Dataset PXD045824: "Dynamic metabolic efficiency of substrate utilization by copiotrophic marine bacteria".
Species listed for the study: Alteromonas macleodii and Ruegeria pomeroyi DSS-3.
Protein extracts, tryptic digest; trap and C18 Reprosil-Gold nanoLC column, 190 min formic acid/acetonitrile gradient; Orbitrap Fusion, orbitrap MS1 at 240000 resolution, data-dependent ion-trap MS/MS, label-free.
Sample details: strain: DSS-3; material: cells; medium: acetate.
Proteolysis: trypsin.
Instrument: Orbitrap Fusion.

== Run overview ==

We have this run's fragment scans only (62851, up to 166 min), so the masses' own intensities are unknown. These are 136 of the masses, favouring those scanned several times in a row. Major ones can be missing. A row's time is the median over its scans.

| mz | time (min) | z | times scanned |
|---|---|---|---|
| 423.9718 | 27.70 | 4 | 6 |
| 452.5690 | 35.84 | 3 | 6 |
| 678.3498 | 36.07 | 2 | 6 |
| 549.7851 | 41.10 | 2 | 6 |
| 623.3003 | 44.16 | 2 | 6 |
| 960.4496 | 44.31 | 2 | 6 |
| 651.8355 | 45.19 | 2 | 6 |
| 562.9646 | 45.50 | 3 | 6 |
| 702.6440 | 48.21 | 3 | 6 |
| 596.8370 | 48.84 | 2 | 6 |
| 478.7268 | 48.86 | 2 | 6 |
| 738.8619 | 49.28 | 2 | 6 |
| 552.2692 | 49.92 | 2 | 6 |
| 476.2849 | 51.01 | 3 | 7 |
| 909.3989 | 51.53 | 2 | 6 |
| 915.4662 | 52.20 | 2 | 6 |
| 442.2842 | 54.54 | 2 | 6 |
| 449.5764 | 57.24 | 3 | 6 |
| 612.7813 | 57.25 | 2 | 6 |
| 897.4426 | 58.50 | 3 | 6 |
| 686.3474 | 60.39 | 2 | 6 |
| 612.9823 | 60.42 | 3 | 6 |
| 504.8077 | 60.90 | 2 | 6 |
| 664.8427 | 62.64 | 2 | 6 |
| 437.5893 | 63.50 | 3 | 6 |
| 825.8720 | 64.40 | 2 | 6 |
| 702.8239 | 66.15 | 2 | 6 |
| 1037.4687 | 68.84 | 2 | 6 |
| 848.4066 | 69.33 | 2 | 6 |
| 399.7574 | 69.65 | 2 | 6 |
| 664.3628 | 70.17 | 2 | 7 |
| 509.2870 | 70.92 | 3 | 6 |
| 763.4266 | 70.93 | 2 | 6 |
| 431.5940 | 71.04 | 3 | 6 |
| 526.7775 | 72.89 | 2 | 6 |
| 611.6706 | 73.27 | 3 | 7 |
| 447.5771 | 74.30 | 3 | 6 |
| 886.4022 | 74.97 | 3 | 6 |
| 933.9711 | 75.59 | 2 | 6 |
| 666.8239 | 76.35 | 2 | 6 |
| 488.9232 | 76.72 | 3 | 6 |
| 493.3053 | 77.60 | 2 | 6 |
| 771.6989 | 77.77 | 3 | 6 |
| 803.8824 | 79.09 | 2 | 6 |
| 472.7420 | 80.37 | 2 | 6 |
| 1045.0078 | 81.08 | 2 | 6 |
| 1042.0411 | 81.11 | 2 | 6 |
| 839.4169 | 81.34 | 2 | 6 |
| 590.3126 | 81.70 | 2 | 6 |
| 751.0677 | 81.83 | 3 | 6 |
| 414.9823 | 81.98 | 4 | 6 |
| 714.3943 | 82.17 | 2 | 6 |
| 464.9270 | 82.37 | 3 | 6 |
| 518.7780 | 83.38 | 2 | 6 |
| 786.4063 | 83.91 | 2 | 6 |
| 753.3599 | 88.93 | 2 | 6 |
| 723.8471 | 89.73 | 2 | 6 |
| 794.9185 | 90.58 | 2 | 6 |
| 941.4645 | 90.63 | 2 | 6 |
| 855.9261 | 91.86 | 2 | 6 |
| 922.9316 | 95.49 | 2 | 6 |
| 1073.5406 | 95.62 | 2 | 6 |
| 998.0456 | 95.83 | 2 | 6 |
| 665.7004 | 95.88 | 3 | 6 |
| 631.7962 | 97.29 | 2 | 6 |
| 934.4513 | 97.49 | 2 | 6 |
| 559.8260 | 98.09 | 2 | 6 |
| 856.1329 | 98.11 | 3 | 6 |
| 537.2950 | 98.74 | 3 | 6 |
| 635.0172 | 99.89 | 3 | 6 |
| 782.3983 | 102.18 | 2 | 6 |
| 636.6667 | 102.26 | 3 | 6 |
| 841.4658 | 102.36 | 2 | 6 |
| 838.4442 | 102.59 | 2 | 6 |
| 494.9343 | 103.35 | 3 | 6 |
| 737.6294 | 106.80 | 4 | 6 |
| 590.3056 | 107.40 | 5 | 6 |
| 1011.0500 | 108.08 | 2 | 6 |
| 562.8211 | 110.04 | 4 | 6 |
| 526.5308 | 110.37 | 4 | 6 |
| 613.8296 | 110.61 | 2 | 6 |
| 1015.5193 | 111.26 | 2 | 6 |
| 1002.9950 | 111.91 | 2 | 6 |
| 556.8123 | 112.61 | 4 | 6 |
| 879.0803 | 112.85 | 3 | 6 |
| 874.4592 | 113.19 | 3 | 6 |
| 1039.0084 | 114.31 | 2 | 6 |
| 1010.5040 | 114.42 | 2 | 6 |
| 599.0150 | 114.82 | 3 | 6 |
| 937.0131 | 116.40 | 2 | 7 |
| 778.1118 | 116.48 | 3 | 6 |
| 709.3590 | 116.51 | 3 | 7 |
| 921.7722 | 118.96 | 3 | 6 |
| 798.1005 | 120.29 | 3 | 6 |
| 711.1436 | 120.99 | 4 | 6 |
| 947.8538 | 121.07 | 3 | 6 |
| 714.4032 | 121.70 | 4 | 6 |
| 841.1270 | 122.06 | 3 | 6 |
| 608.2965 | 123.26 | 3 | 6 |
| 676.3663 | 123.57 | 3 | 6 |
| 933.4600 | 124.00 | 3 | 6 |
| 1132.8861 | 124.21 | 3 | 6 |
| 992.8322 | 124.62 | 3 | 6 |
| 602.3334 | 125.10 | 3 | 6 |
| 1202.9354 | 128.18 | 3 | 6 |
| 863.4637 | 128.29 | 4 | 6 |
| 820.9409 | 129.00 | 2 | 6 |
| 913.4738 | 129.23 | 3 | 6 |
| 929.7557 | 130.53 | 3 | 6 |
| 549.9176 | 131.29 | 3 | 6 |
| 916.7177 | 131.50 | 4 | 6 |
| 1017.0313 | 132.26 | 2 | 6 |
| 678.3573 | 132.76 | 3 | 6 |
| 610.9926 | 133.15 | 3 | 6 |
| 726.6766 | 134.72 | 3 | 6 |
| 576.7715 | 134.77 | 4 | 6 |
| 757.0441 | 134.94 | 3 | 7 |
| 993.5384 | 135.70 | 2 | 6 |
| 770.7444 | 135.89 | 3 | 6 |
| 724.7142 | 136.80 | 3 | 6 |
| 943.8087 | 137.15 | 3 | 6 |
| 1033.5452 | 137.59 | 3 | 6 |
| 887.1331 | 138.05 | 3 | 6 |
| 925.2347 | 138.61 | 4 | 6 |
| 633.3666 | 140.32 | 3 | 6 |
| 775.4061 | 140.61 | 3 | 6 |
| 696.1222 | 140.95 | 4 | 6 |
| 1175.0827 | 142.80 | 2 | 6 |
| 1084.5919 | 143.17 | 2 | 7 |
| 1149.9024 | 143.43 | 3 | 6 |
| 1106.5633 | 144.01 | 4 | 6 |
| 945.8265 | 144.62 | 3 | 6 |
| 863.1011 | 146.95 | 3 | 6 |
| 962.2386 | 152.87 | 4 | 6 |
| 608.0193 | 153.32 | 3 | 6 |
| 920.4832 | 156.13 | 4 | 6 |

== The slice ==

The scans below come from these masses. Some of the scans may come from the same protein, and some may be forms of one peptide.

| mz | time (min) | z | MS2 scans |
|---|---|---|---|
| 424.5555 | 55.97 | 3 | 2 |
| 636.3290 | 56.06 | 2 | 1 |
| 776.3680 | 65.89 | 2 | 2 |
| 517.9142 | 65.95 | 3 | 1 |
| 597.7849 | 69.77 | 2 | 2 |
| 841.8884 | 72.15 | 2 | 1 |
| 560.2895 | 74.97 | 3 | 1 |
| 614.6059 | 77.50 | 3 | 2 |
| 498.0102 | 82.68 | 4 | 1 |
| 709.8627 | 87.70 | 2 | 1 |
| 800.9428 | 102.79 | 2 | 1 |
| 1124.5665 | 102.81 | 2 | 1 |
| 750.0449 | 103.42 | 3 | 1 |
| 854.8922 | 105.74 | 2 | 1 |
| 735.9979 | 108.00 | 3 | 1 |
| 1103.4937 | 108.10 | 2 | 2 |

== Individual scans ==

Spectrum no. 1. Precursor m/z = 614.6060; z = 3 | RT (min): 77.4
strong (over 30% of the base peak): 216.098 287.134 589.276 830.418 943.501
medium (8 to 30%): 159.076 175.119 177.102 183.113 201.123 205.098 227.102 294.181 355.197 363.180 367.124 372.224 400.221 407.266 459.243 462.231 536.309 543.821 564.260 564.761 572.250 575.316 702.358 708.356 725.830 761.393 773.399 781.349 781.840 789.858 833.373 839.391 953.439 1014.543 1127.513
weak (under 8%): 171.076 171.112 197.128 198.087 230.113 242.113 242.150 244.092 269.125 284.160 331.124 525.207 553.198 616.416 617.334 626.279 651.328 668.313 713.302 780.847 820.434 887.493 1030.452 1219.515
Peptide: unassigned
Part of the spectrum fits: SGAALGALPEGMR/2 at m/z 615.32, with 175.119: y1, 216.098: b3, 287.134: b4, 363.180: y3, 400.221: b5, 589.276: y5, 702.358: y6, 773.399: y7, 830.418: y8, 943.501: y9, 1014.543: y10

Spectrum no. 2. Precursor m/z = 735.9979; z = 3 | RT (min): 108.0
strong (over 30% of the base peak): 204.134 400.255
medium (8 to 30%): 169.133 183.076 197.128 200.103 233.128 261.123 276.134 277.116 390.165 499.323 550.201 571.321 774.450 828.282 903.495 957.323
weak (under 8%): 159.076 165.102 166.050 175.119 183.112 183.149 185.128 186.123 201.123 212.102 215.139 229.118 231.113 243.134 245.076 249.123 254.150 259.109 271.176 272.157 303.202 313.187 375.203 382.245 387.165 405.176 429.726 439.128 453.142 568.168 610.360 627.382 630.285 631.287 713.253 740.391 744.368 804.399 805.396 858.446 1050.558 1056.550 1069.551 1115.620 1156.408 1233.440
Peptide: AQPYEC[Carbamidomethyl]YDEFEFQVPVGK
Probability correct: 99%
Protein: NADH-quinone oxidoreductase subunit D (nuoD, Q5LPR7)
Interpreted peaks: 169.133: internal VP-CO, 183.076: b2-NH3, 186.123: y2-H2O, 197.128: internal VP, 200.103: b2, 204.134: y2, 233.128: internal PY-CO, 245.076: internal DE, 249.123: internal EF-CO, 254.150: internal PVG, 259.109: internal EF-H2O, 261.123: internal PY, 276.134: internal FQ, 277.116: internal EF, 303.202: y3, 375.203: internal FQV, 382.245: y4-H2O, 387.165: internal EFQ-H2O, 390.165: internal PYE, 400.255: y4, 405.176: internal EFQ, 439.128: internal C[Carbamidomethyl]YD, 453.142: internal YEC[Carbamidomethyl], 499.323: y5, 568.168: internal EC[Carbamidomethyl]YD, 610.360: y6-NH3, 627.382: y6, 774.450: y7, 828.282: internal PYEC[Carbamidomethyl]YD, 903.495: y8, 1050.558: y9

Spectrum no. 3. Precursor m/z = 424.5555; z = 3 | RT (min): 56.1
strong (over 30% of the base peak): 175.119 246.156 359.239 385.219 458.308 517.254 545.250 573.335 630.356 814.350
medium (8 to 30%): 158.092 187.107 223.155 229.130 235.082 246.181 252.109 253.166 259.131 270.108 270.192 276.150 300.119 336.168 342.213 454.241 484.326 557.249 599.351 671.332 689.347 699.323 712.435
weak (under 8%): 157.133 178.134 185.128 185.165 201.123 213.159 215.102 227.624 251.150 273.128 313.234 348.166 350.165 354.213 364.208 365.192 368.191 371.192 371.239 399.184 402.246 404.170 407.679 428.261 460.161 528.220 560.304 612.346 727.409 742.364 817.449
Peptide: LRDC[Carbamidomethyl]PGDVLAR
Probability correct: 99%
Protein: NADH-quinone oxidoreductase subunit D (nuoD, Q5LPR7)
Interpreted peaks: 157.133: internal LA-CO, 158.092: y1-NH3, 175.119: y1, 185.128: internal LA, 185.165: internal VL-CO, 187.107: internal DV-CO, 213.159: internal VL, 215.102: internal DV, 229.130: y2-NH3, 246.156: y2, 253.166: b2-NH3, 270.108: internal PGD, 270.192: b2, 273.128: b4^2, 342.213: y3-NH3, 350.165: b6^2, 359.239: y3, 364.208: y7^2, 368.191: b3-NH3, 385.219: b3, 407.679: b7^2, 458.308: y4, 517.254: a4, 528.220: b4-NH3, 545.250: b4, 573.335: y5, 612.346: y6-H2O, 630.356: y6, 671.332: a6, 699.323: b6, 727.409: y7, 814.350: b7
Apparently also in the isolation window: HIDLPVR/2 at m/z 425.25, with 251.150: b2, 371.239: y3, 484.326: y4, 599.351: y5, 712.435: y6

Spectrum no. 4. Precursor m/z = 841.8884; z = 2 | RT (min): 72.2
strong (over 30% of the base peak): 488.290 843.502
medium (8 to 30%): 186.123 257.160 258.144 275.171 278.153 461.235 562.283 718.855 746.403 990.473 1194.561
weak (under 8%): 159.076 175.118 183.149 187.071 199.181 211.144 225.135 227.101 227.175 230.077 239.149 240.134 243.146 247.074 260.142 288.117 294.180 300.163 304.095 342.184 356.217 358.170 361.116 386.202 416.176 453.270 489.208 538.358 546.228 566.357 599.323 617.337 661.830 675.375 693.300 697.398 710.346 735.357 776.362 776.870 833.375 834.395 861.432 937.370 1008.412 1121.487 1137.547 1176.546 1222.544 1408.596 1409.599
Peptide: MDGGKGFEDALTGEQK
Probability correct: 99%
Protein: NADH-quinone oxidoreductase subunit D (nuoD, Q5LPR7)
Interpreted peaks: 230.077: internal DGG, 243.146: internal GGK, 247.074: b2, 257.160: y2-H2O, 258.144: y2-NH3, 275.171: y2, 288.117: internal TGE, 304.095: b3, 358.170: internal DGGK, 361.116: b4, 386.202: y3-H2O, 416.176: internal TGEQ, 461.235: y4, 489.208: b5, 546.228: b6, 562.283: y5, 661.830: y12^2, 675.375: y6, 693.300: b7, 710.346: y14-NH3^2, 718.855: y14^2, 746.403: y7, 776.362: y15^2, 776.870: y15^2 13C, 833.375: parent-NH3^2, 861.432: y8, 937.370: b9, 990.473: y9, 1008.412: b10, 1121.487: b11, 1137.547: y10, 1176.546: y11-H2O, 1194.561: y11, 1222.544: b12, 1408.596: b14, 1409.599: b14 13C

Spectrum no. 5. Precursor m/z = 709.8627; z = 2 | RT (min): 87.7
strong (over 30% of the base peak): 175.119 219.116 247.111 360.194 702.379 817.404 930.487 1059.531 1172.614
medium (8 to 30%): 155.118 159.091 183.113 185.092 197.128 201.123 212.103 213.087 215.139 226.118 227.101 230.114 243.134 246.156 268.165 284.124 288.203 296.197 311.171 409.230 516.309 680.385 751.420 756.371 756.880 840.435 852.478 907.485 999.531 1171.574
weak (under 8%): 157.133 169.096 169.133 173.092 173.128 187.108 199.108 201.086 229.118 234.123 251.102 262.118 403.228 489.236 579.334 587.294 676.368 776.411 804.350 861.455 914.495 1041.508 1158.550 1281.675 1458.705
Peptide: M[Oxidation]VLELDGEIVER
Probability correct: 99%
Protein: NADH-quinone oxidoreductase subunit D (nuoD, Q5LPR7)
Interpreted peaks: 175.119: y1, 183.113: b2-CH4SO, 201.123: internal LD-CO, 215.139: internal LE-CO, 219.116: a2, 229.118: internal LD, 243.134: internal LE, 247.111: b2, 296.197: b3-CH4SO, 360.194: b3, 403.228: y3, 489.236: b4, 516.309: y4, 702.379: y6, 817.404: y7, 930.487: y8, 1059.531: y9, 1172.614: y10
Apparently also in the isolation window: AASVATGLATDGDFTATGLPHR/3 at m/z 710.36, with 230.114: b3, 409.230: y3, 579.334: y5, 680.385: y6, 751.420: y7, 999.531: y9, 1458.705: y14

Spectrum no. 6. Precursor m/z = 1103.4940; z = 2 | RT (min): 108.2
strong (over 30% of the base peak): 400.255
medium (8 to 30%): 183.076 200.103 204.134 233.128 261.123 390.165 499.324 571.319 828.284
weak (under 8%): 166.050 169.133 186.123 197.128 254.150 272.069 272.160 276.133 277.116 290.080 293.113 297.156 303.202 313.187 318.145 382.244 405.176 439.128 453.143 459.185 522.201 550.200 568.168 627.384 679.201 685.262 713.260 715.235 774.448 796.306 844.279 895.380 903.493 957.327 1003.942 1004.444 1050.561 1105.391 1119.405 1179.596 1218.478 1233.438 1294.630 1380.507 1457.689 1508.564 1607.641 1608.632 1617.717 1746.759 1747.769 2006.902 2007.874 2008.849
Same neutral mass as scan 2, in a different charge state and at about the same time. Shared peaks include scan 2's y2, y3, y4, y5, y6, y7, y8 and y9.
Peptide: AQPYEC[Carbamidomethyl]YDEFEFQVPVGK
Probability correct: 99%
Protein: NADH-quinone oxidoreductase subunit D (nuoD, Q5LPR7)
Interpreted peaks: 169.133: internal VP-CO, 183.076: b2-NH3, 186.123: y2-H2O, 197.128: internal VP, 200.103: b2, 204.134: y2, 233.128: internal PY-CO, 254.150: internal PVG, 261.123: internal PY, 272.069: internal EC[Carbamidomethyl]-H2O, 276.133: internal FQ, 277.116: internal EF, 290.080: internal EC[Carbamidomethyl], 293.113: internal YE, 297.156: b3, 303.202: y3, 382.244: y4-H2O, 390.165: internal PYE, 400.255: y4, 405.176: internal EFQ, 439.128: internal C[Carbamidomethyl]YD, 453.143: internal YEC[Carbamidomethyl], 499.324: y5, 550.200: internal PYEC[Carbamidomethyl], 568.168: internal EC[Carbamidomethyl]YD, 627.384: y6, 713.260: internal PYEC[Carbamidomethyl]Y, 774.448: y7, 828.284: internal PYEC[Carbamidomethyl]YD, 903.493: y8, 1003.942: y16^2, 1004.444: y16^2 13C, 1050.561: y9, 1179.596: y10, 1294.630: y11, 1457.689: y12, 1617.717: y13, 1746.759: y14, 1747.769: y14 13C, 2006.902: y16

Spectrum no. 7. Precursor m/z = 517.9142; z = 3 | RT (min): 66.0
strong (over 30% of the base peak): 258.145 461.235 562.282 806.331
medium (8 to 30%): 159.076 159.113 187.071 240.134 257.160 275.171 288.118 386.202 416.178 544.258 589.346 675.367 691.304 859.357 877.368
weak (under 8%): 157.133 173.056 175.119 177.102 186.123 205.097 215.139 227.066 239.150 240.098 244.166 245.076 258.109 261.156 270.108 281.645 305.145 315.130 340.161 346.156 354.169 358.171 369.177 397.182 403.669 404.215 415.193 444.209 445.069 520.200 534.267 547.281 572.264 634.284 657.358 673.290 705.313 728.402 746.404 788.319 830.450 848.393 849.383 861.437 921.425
Relative to scan 4, the neutral mass is about 131.04 Da lighter. The peaks in common include that scan's y2, y4, y5, y6, y7 and y8. Moved by the same mass: scan 4's b3 to 173.056 (b2 here), b5 to 358.171 (b4 here), b6 to 415.193 (b5 here), b9 to 806.331 (b8 here), b10 to 877.368 (b9 here).
Peptide: DGGKGFEDALTGEQK
Probability correct: 99%
Protein: NADH-quinone oxidoreductase subunit D (nuoD, Q5LPR7)
Interpreted peaks: 159.076: internal TG, 173.056: b2, 177.102: internal GF-CO, 186.123: internal GK, 187.071: internal DA, 205.097: internal GF, 215.139: internal LT, 227.066: internal ED-H2O, 240.098: internal EQ-H2O, 245.076: internal ED, 257.160: y2-H2O, 258.109: internal EQ, 258.145: y2-NH3, 270.108: internal TGE-H2O, 275.171: y2, 281.645: y5^2, 288.118: internal TGE, 315.130: internal GEQ, 340.161: b4-H2O, 346.156: b7^2, 358.171: b4, 386.202: y3-H2O, 397.182: b5-H2O, 403.669: b8^2, 404.215: y3, 415.193: b5, 416.178: internal TGEQ, 444.209: y4-NH3, 461.235: y4, 562.282: y5, 657.358: y6-H2O, 673.290: b7-H2O, 675.367: y6, 691.304: b7, 746.404: y7, 788.319: b8-H2O, 806.331: b8, 859.357: b9-H2O, 861.437: y8, 877.368: b9

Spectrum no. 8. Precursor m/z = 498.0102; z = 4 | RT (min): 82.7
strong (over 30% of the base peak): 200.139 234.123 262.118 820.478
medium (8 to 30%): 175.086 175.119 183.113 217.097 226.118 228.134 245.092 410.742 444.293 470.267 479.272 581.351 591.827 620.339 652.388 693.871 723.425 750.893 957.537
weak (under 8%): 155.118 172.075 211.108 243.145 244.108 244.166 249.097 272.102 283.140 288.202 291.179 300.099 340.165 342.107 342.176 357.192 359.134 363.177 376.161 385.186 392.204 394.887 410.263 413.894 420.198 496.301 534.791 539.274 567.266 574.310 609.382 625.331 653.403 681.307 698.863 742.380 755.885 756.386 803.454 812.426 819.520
Peptide: NFNINFGPQHPAAHGVLR
Probability correct: 99%
Protein: NADH-quinone oxidoreductase subunit D (nuoD, Q5LPR7)
Interpreted peaks: 175.119: y1, 200.139: internal NI-CO, 226.118: internal PQ, 228.134: internal NI, 234.123: a2, 244.108: b2-H2O, 245.092: b2-NH3, 262.118: b2, 283.140: internal GPQ, 288.202: y2, 291.179: y5^2, 342.176: internal NIN, 359.134: b3-NH3, 363.177: internal PQH, 376.161: b3, 394.887: y11^3, 410.742: y8^2, 413.894: y12^3, 420.198: internal GPQH, 444.293: y4, 479.272: y9^2, 534.791: y10-NH3^2, 581.351: y5, 591.827: y11^2, 620.339: y12^2, 652.388: y6, 693.871: y13^2, 723.425: y7, 742.380: y14-NH3^2, 750.893: y14^2, 803.454: y8-NH3, 820.478: y8, 957.537: y9

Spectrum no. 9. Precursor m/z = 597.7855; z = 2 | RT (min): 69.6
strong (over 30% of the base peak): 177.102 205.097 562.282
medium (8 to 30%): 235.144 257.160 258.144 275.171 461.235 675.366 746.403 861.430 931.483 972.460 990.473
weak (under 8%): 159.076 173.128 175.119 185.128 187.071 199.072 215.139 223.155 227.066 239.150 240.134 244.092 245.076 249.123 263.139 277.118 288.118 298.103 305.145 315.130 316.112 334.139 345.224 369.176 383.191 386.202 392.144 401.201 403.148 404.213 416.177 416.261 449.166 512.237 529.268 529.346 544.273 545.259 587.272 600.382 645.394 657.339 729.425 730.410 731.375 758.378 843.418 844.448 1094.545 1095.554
Relative to scan 7, this peptide measures about 357.16 Da lighter. Recurring here: scan 7's y2, y3, y4, y5, y6, y7 and y8. Moved by the same mass: scan 7's b7 to 334.139 (b3 here), b8 to 449.166 (b4 here).
Peptide: GFEDALTGEQK
Probability correct: 99%
Protein: NADH-quinone oxidoreductase subunit D (nuoD, Q5LPR7)
Interpreted peaks: 159.076: internal TG, 177.102: a2, 185.128: internal AL, 187.071: internal DA, 205.097: b2, 215.139: internal LT, 227.066: internal ED-H2O, 245.076: internal ED, 249.123: internal FE-CO, 257.160: y2-H2O, 258.144: y2-NH3, 275.171: y2, 277.118: internal FE, 288.118: internal TGE, 298.103: internal EDA-H2O, 315.130: internal GEQ, 316.112: internal EDA, 334.139: b3, 386.202: y3-H2O, 392.144: internal FED, 401.201: internal DALT, 404.213: y3, 416.177: internal TGEQ, 449.166: b4, 461.235: y4, 544.273: y5-H2O, 545.259: y5-NH3, 562.282: y5, 675.366: y6, 746.403: y7, 843.418: y8-H2O, 861.430: y8, 972.460: y9-H2O, 990.473: y9

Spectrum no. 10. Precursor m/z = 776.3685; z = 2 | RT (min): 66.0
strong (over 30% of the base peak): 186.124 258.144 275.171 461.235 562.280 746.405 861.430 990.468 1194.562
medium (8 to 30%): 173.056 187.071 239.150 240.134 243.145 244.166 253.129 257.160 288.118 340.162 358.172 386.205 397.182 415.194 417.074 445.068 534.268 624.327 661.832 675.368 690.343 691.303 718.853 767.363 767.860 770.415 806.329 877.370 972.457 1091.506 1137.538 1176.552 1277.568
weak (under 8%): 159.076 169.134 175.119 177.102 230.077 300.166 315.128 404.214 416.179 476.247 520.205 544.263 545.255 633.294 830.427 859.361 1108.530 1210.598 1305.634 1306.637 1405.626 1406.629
The same neutral mass as scan 7, in a different charge state and at about the same time. Shared peaks include that scan's b9, y2, y3, y4, y5, y6, y7 and y8.
Peptide: DGGKGFEDALTGEQK
Probability correct: 99%
Protein: NADH-quinone oxidoreductase subunit D (nuoD, Q5LPR7)
Interpreted peaks: 159.076: internal TG, 173.056: b2, 186.124: internal GK, 187.071: internal DA, 230.077: b3, 243.145: internal GGK, 257.160: y2-H2O, 258.144: y2-NH3, 275.171: y2, 288.118: internal TGE, 300.166: internal GGKG, 315.128: internal GEQ, 340.162: b4-H2O, 358.172: b4, 386.205: y3-H2O, 397.182: b5-H2O, 404.214: y3, 415.194: b5, 416.179: internal TGEQ, 461.235: y4, 545.255: y5-NH3, 562.280: y5, 661.832: y12^2, 675.368: y6, 690.343: y13^2, 691.303: b7, 718.853: y14^2, 746.405: y7, 767.363: parent-H2O^2, 767.860: parent-NH3^2, 806.329: b8, 859.361: b9-H2O, 861.430: y8, 877.370: b9, 1091.506: b11, 1137.538: y10, 1176.552: y11-H2O, 1194.562: y11, 1277.568: b13, 1305.634: y12-NH3, 1306.637: y12-NH3 13C, 1405.626: b14, 1406.629: b14 13C

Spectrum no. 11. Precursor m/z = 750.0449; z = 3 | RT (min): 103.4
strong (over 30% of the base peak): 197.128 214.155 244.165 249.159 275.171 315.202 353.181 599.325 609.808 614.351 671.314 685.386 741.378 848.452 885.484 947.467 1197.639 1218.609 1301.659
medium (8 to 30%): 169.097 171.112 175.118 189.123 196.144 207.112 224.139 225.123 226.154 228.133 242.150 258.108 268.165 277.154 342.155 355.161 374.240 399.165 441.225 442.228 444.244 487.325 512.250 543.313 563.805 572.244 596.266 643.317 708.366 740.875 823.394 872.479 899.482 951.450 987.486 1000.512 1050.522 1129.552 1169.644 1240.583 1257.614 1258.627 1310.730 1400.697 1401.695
Peptide: LYTEGFHVPAGEVYAAVEAPK
Probability correct: 90%
Protein: NADH-quinone oxidoreductase subunit D (nuoD, Q5LPR7)
Interpreted peaks: 226.154: y2-H2O, 244.165: y2, 249.159: a2, 258.108: internal AGE, 268.165: internal VPA, 277.154: b2, 315.202: y3, 342.155: internal GFH, 355.161: internal PAGE, 441.225: internal GFHV, 444.244: y4, 543.313: y5, 614.351: y6, 685.386: y7, 848.452: y8, 947.467: b8, 1301.659: y13, 1400.697: b13, 1401.695: b13 13C
Apparently also in the isolation window: QLQEDPWDLVGAK/2 at m/z 749.88, with 242.150: b2, 275.171: y3, 374.240: y4, 487.325: y5, 885.484: y8, 1000.512: y9, 1129.552: y10, 1257.614: y11

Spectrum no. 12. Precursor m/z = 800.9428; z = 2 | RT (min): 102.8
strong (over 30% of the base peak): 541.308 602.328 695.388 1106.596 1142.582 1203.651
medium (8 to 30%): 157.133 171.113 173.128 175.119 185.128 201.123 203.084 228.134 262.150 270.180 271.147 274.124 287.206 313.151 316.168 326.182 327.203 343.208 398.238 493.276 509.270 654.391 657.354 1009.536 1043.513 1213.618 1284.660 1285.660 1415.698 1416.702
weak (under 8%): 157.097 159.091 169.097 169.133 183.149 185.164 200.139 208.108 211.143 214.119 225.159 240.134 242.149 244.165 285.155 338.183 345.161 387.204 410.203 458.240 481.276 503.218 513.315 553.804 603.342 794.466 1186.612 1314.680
Peptide: LGVQPPSQVPLFYR
Probability correct: 99%
Protein: DUF2848 domain-containing protein (SPO1115, Q5LUD9)
Interpreted peaks: 171.113: b2, 175.119: y1, 270.180: b3, 285.155: internal GVQ, 313.151: internal PSQ, 338.183: y2, 398.238: b4, 410.203: internal QPPS, 509.270: internal PPSQV, 553.804: y9^2, 602.328: y10^2, 657.354: y11-H2O^2, 695.388: y5, 1009.536: y8, 1106.596: y9, 1186.612: y10-NH3, 1203.651: y10, 1314.680: y11-NH3

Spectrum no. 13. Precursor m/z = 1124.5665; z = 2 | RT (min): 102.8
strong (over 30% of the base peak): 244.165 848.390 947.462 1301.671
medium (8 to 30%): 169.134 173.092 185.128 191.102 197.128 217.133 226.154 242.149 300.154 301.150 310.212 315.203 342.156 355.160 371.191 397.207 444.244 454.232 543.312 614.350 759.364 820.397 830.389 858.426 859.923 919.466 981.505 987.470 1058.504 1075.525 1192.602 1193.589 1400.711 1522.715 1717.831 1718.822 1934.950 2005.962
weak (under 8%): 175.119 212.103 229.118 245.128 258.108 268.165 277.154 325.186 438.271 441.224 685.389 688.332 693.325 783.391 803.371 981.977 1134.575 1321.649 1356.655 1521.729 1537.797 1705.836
The same neutral mass as scan 11, at another charge. The peaks in common include scan 11's b8, y2, y3, y4, y5, y6, y7 and y13.
Peptide: LYTEGFHVPAGEVYAAVEAPK
Probability correct: 99%
Protein: NADH-quinone oxidoreductase subunit D (nuoD, Q5LPR7)
Interpreted peaks: 169.134: internal VP-CO, 197.128: internal VP, 226.154: y2-H2O, 229.118: internal EV, 242.149: internal AAV, 244.165: y2, 258.108: internal AGE, 268.165: internal VPA, 277.154: b2, 300.154: internal AVE, 315.203: y3, 325.186: internal VPAG, 342.156: internal GFH, 355.160: internal PAGE, 371.191: internal AAVE, 397.207: internal VEAP, 441.224: internal GFHV, 444.244: y4, 454.232: internal PAGEV, 543.312: y5, 614.350: y6, 685.389: y7, 693.325: b6-H2O, 820.397: a7, 830.389: b7-H2O, 848.390: b7, 919.466: a8, 947.462: b8, 1301.671: y13, 1537.797: y15

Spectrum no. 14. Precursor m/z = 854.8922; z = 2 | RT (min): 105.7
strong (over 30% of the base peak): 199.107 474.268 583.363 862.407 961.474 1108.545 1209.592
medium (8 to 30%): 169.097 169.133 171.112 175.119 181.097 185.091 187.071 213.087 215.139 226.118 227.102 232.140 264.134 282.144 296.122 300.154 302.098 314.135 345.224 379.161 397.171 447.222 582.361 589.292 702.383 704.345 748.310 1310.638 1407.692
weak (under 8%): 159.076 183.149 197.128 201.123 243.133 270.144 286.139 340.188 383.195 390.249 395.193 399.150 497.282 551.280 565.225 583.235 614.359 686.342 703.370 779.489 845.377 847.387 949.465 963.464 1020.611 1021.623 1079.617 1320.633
Peptide: ADDPTTFVC[Carbamidomethyl]LDELGR
Probability correct: 99%
Protein: Uncharacterized protein (SPO1997, Q5LRX4)
Interpreted peaks: 159.076: a2, 171.112: internal LG, 175.119: y1, 181.097: internal PT-H2O, 185.091: internal DP-CO, 187.071: b2, 199.107: internal PT, 213.087: internal DP, 215.139: internal EL-CO, 232.140: y2, 243.133: internal EL, 282.144: internal PTT-H2O, 296.122: internal DPT-H2O, 300.154: internal PTT, 302.098: b3, 314.135: internal DPT, 345.224: y3, 399.150: b4, 447.222: internal PTTF, 474.268: y4, 583.235: b6-H2O, 589.292: y5, 702.383: y6, 704.345: y12^2, 748.310: b7, 845.377: y7-NH3, 847.387: b8, 862.407: y7, 961.474: y8, 1108.545: y9, 1209.592: y10, 1310.638: y11, 1407.692: y12

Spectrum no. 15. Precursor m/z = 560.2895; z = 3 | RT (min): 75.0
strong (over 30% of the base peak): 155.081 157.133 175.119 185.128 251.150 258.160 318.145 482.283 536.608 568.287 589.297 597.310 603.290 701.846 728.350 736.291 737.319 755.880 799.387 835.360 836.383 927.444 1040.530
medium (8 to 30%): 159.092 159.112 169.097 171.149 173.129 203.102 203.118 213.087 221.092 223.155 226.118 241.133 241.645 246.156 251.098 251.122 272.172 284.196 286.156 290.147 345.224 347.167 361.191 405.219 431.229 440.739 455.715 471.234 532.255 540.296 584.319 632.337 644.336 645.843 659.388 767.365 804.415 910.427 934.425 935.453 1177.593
Peptide: APGYLHLQAMDHVAR
Probability correct: 99%
Protein: NADH-quinone oxidoreductase subunit D (nuoD, Q5LPR7)
Interpreted peaks: 169.097: b2, 175.119: y1, 226.118: b3, 241.645: y4^2, 246.156: y2, 318.145: internal PGY, 345.224: y3, 431.229: internal PGYL, 440.739: b8^2, 455.715: y8-NH3^2, 471.234: internal GYLH, 482.283: y4, 536.608: y14^3, 568.287: internal PGYLH, 589.297: y10^2, 597.310: y5, 645.843: y11^2, 728.350: y6, 755.880: y13^2, 799.387: y7, 804.415: y14^2, 910.427: y8-NH3, 927.444: y8, 1040.530: y9, 1177.593: y10

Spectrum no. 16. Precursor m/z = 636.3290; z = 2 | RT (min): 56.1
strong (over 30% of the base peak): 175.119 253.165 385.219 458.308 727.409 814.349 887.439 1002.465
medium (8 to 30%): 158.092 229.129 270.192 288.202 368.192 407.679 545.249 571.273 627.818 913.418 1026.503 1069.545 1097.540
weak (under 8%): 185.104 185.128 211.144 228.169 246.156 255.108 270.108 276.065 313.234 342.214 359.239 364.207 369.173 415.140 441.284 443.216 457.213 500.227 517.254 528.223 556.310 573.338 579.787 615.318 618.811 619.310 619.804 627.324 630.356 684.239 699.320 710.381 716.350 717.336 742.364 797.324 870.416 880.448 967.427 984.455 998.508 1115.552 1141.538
Same neutral mass as scan 3, in a different charge state and at about the same time. Recurring here: scan 3's y1, y2, y3, y4, y5, y6, y7 and y7^2.
Peptide: LRDC[Carbamidomethyl]PGDVLAR
Probability correct: 99%
Protein: NADH-quinone oxidoreductase subunit D (nuoD, Q5LPR7)
Interpreted peaks: 158.092: y1-NH3, 175.119: y1, 185.128: internal LA, 229.129: y2-NH3, 246.156: y2, 253.165: b2-NH3, 270.108: internal PGD, 270.192: b2, 276.065: internal DC[Carbamidomethyl], 342.214: y3-NH3, 359.239: y3, 364.207: y7^2, 368.192: b3-NH3, 369.173: internal PGDV, 385.219: b3, 407.679: b7^2, 441.284: y4-NH3, 457.213: b8^2, 458.308: y4, 517.254: a4, 528.223: b4-NH3, 545.249: b4, 556.310: y5-NH3, 571.273: y10-NH3^2, 573.338: y5, 579.787: y10^2, 627.324: parent-H2O^2, 627.818: parent-NH3^2, 630.356: y6, 699.320: b6, 710.381: y7-NH3, 727.409: y7, 797.324: b7-NH3, 814.349: b7, 870.416: y8-NH3, 887.439: y8, 913.418: b8, 984.455: y9-H2O, 998.508: a9, 1002.465: y9, 1026.503: b9, 1069.545: a10, 1097.540: b10, 1141.538: y10-NH3

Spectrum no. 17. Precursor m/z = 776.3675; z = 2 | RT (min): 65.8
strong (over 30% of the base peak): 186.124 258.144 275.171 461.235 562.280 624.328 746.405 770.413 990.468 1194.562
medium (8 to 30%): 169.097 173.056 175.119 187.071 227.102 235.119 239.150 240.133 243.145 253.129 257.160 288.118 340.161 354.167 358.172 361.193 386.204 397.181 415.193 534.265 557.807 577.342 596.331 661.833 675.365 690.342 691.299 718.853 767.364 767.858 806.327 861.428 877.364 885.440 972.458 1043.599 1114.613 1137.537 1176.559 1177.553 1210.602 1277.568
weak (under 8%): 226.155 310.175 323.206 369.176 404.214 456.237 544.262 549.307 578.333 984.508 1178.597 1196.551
Same neutral mass as scan 7, at another charge and at about the same time. Shared peaks include scan 7's b9, y2, y3, y4, y5, y6, y7 and y8.
Peptide: DGGKGFEDALTGEQK
Probability correct: 99%
Protein: NADH-quinone oxidoreductase subunit D (nuoD, Q5LPR7)
Interpreted peaks: 173.056: b2, 186.124: internal GK, 187.071: internal DA, 243.145: internal GGK, 257.160: y2-H2O, 258.144: y2-NH3, 275.171: y2, 288.118: internal TGE, 340.161: b4-H2O, 358.172: b4, 386.204: y3-H2O, 397.181: b5-H2O, 404.214: y3, 415.193: b5, 461.235: y4, 562.280: y5, 661.833: y12^2, 675.365: y6, 690.342: y13^2, 691.299: b7, 718.853: y14^2, 746.405: y7, 767.364: parent-H2O^2, 767.858: parent-NH3^2, 806.327: b8, 861.428: y8, 877.364: b9, 1137.537: y10, 1176.559: y11-H2O, 1177.553: y11-H2O 13C, 1194.562: y11, 1277.568: b13
Apparently also in the isolation window: RPAMPAPPPKAPEVDPAQEAVR/3 at m/z 775.41, with 175.119: y1, 456.237: b4, 624.328: b6, 770.413: y7, 885.440: y8, 984.508: y9, 1114.613: b11, 1210.602: y11

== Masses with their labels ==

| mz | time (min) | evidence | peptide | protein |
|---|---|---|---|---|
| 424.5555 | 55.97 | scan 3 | LRDC[Carbamidomethyl]PGDVLAR | nuoD |
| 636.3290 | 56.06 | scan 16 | LRDC[Carbamidomethyl]PGDVLAR | nuoD |
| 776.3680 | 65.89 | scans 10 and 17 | DGGKGFEDALTGEQK | nuoD |
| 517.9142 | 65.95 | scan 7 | DGGKGFEDALTGEQK | nuoD |
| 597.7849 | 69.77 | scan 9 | GFEDALTGEQK | nuoD |
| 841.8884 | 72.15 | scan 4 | MDGGKGFEDALTGEQK | nuoD |
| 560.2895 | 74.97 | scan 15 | APGYLHLQAMDHVAR | nuoD |
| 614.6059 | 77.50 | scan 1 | unknown | - |
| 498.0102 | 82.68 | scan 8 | NFNINFGPQHPAAHGVLR | nuoD |
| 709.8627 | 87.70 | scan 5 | M[Oxidation]VLELDGEIVER | nuoD |
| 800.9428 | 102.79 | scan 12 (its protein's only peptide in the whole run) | LGVQPPSQVPLFYR | DUF2848 domain-containing protein (Q5LUD9) (rests on one peptide) |
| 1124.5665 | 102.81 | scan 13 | LYTEGFHVPAGEVYAAVEAPK | nuoD |
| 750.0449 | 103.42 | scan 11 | LYTEGFHVPAGEVYAAVEAPK | nuoD |
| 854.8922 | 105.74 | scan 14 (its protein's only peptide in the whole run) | ADDPTTFVC[Carbamidomethyl]LDELGR | Uncharacterized protein (Q5LRX4) (rests on one peptide) |
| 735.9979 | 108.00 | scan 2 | AQPYEC[Carbamidomethyl]YDEFEFQVPVGK | nuoD |
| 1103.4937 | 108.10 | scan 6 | AQPYEC[Carbamidomethyl]YDEFEFQVPVGK | nuoD |

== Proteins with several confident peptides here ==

- Scans 2, 3, 4, 5, 6, 7, 8, 9, 10, 11, 13, 15, 16 and 17: 9 peptides of NADH-quinone oxidoreductase subunit D (nuoD, Q5LPR7). These scans cover residues 2-17, 20-49, 246-263, 292-302, 326-346 and 368-382 of its 405 residues.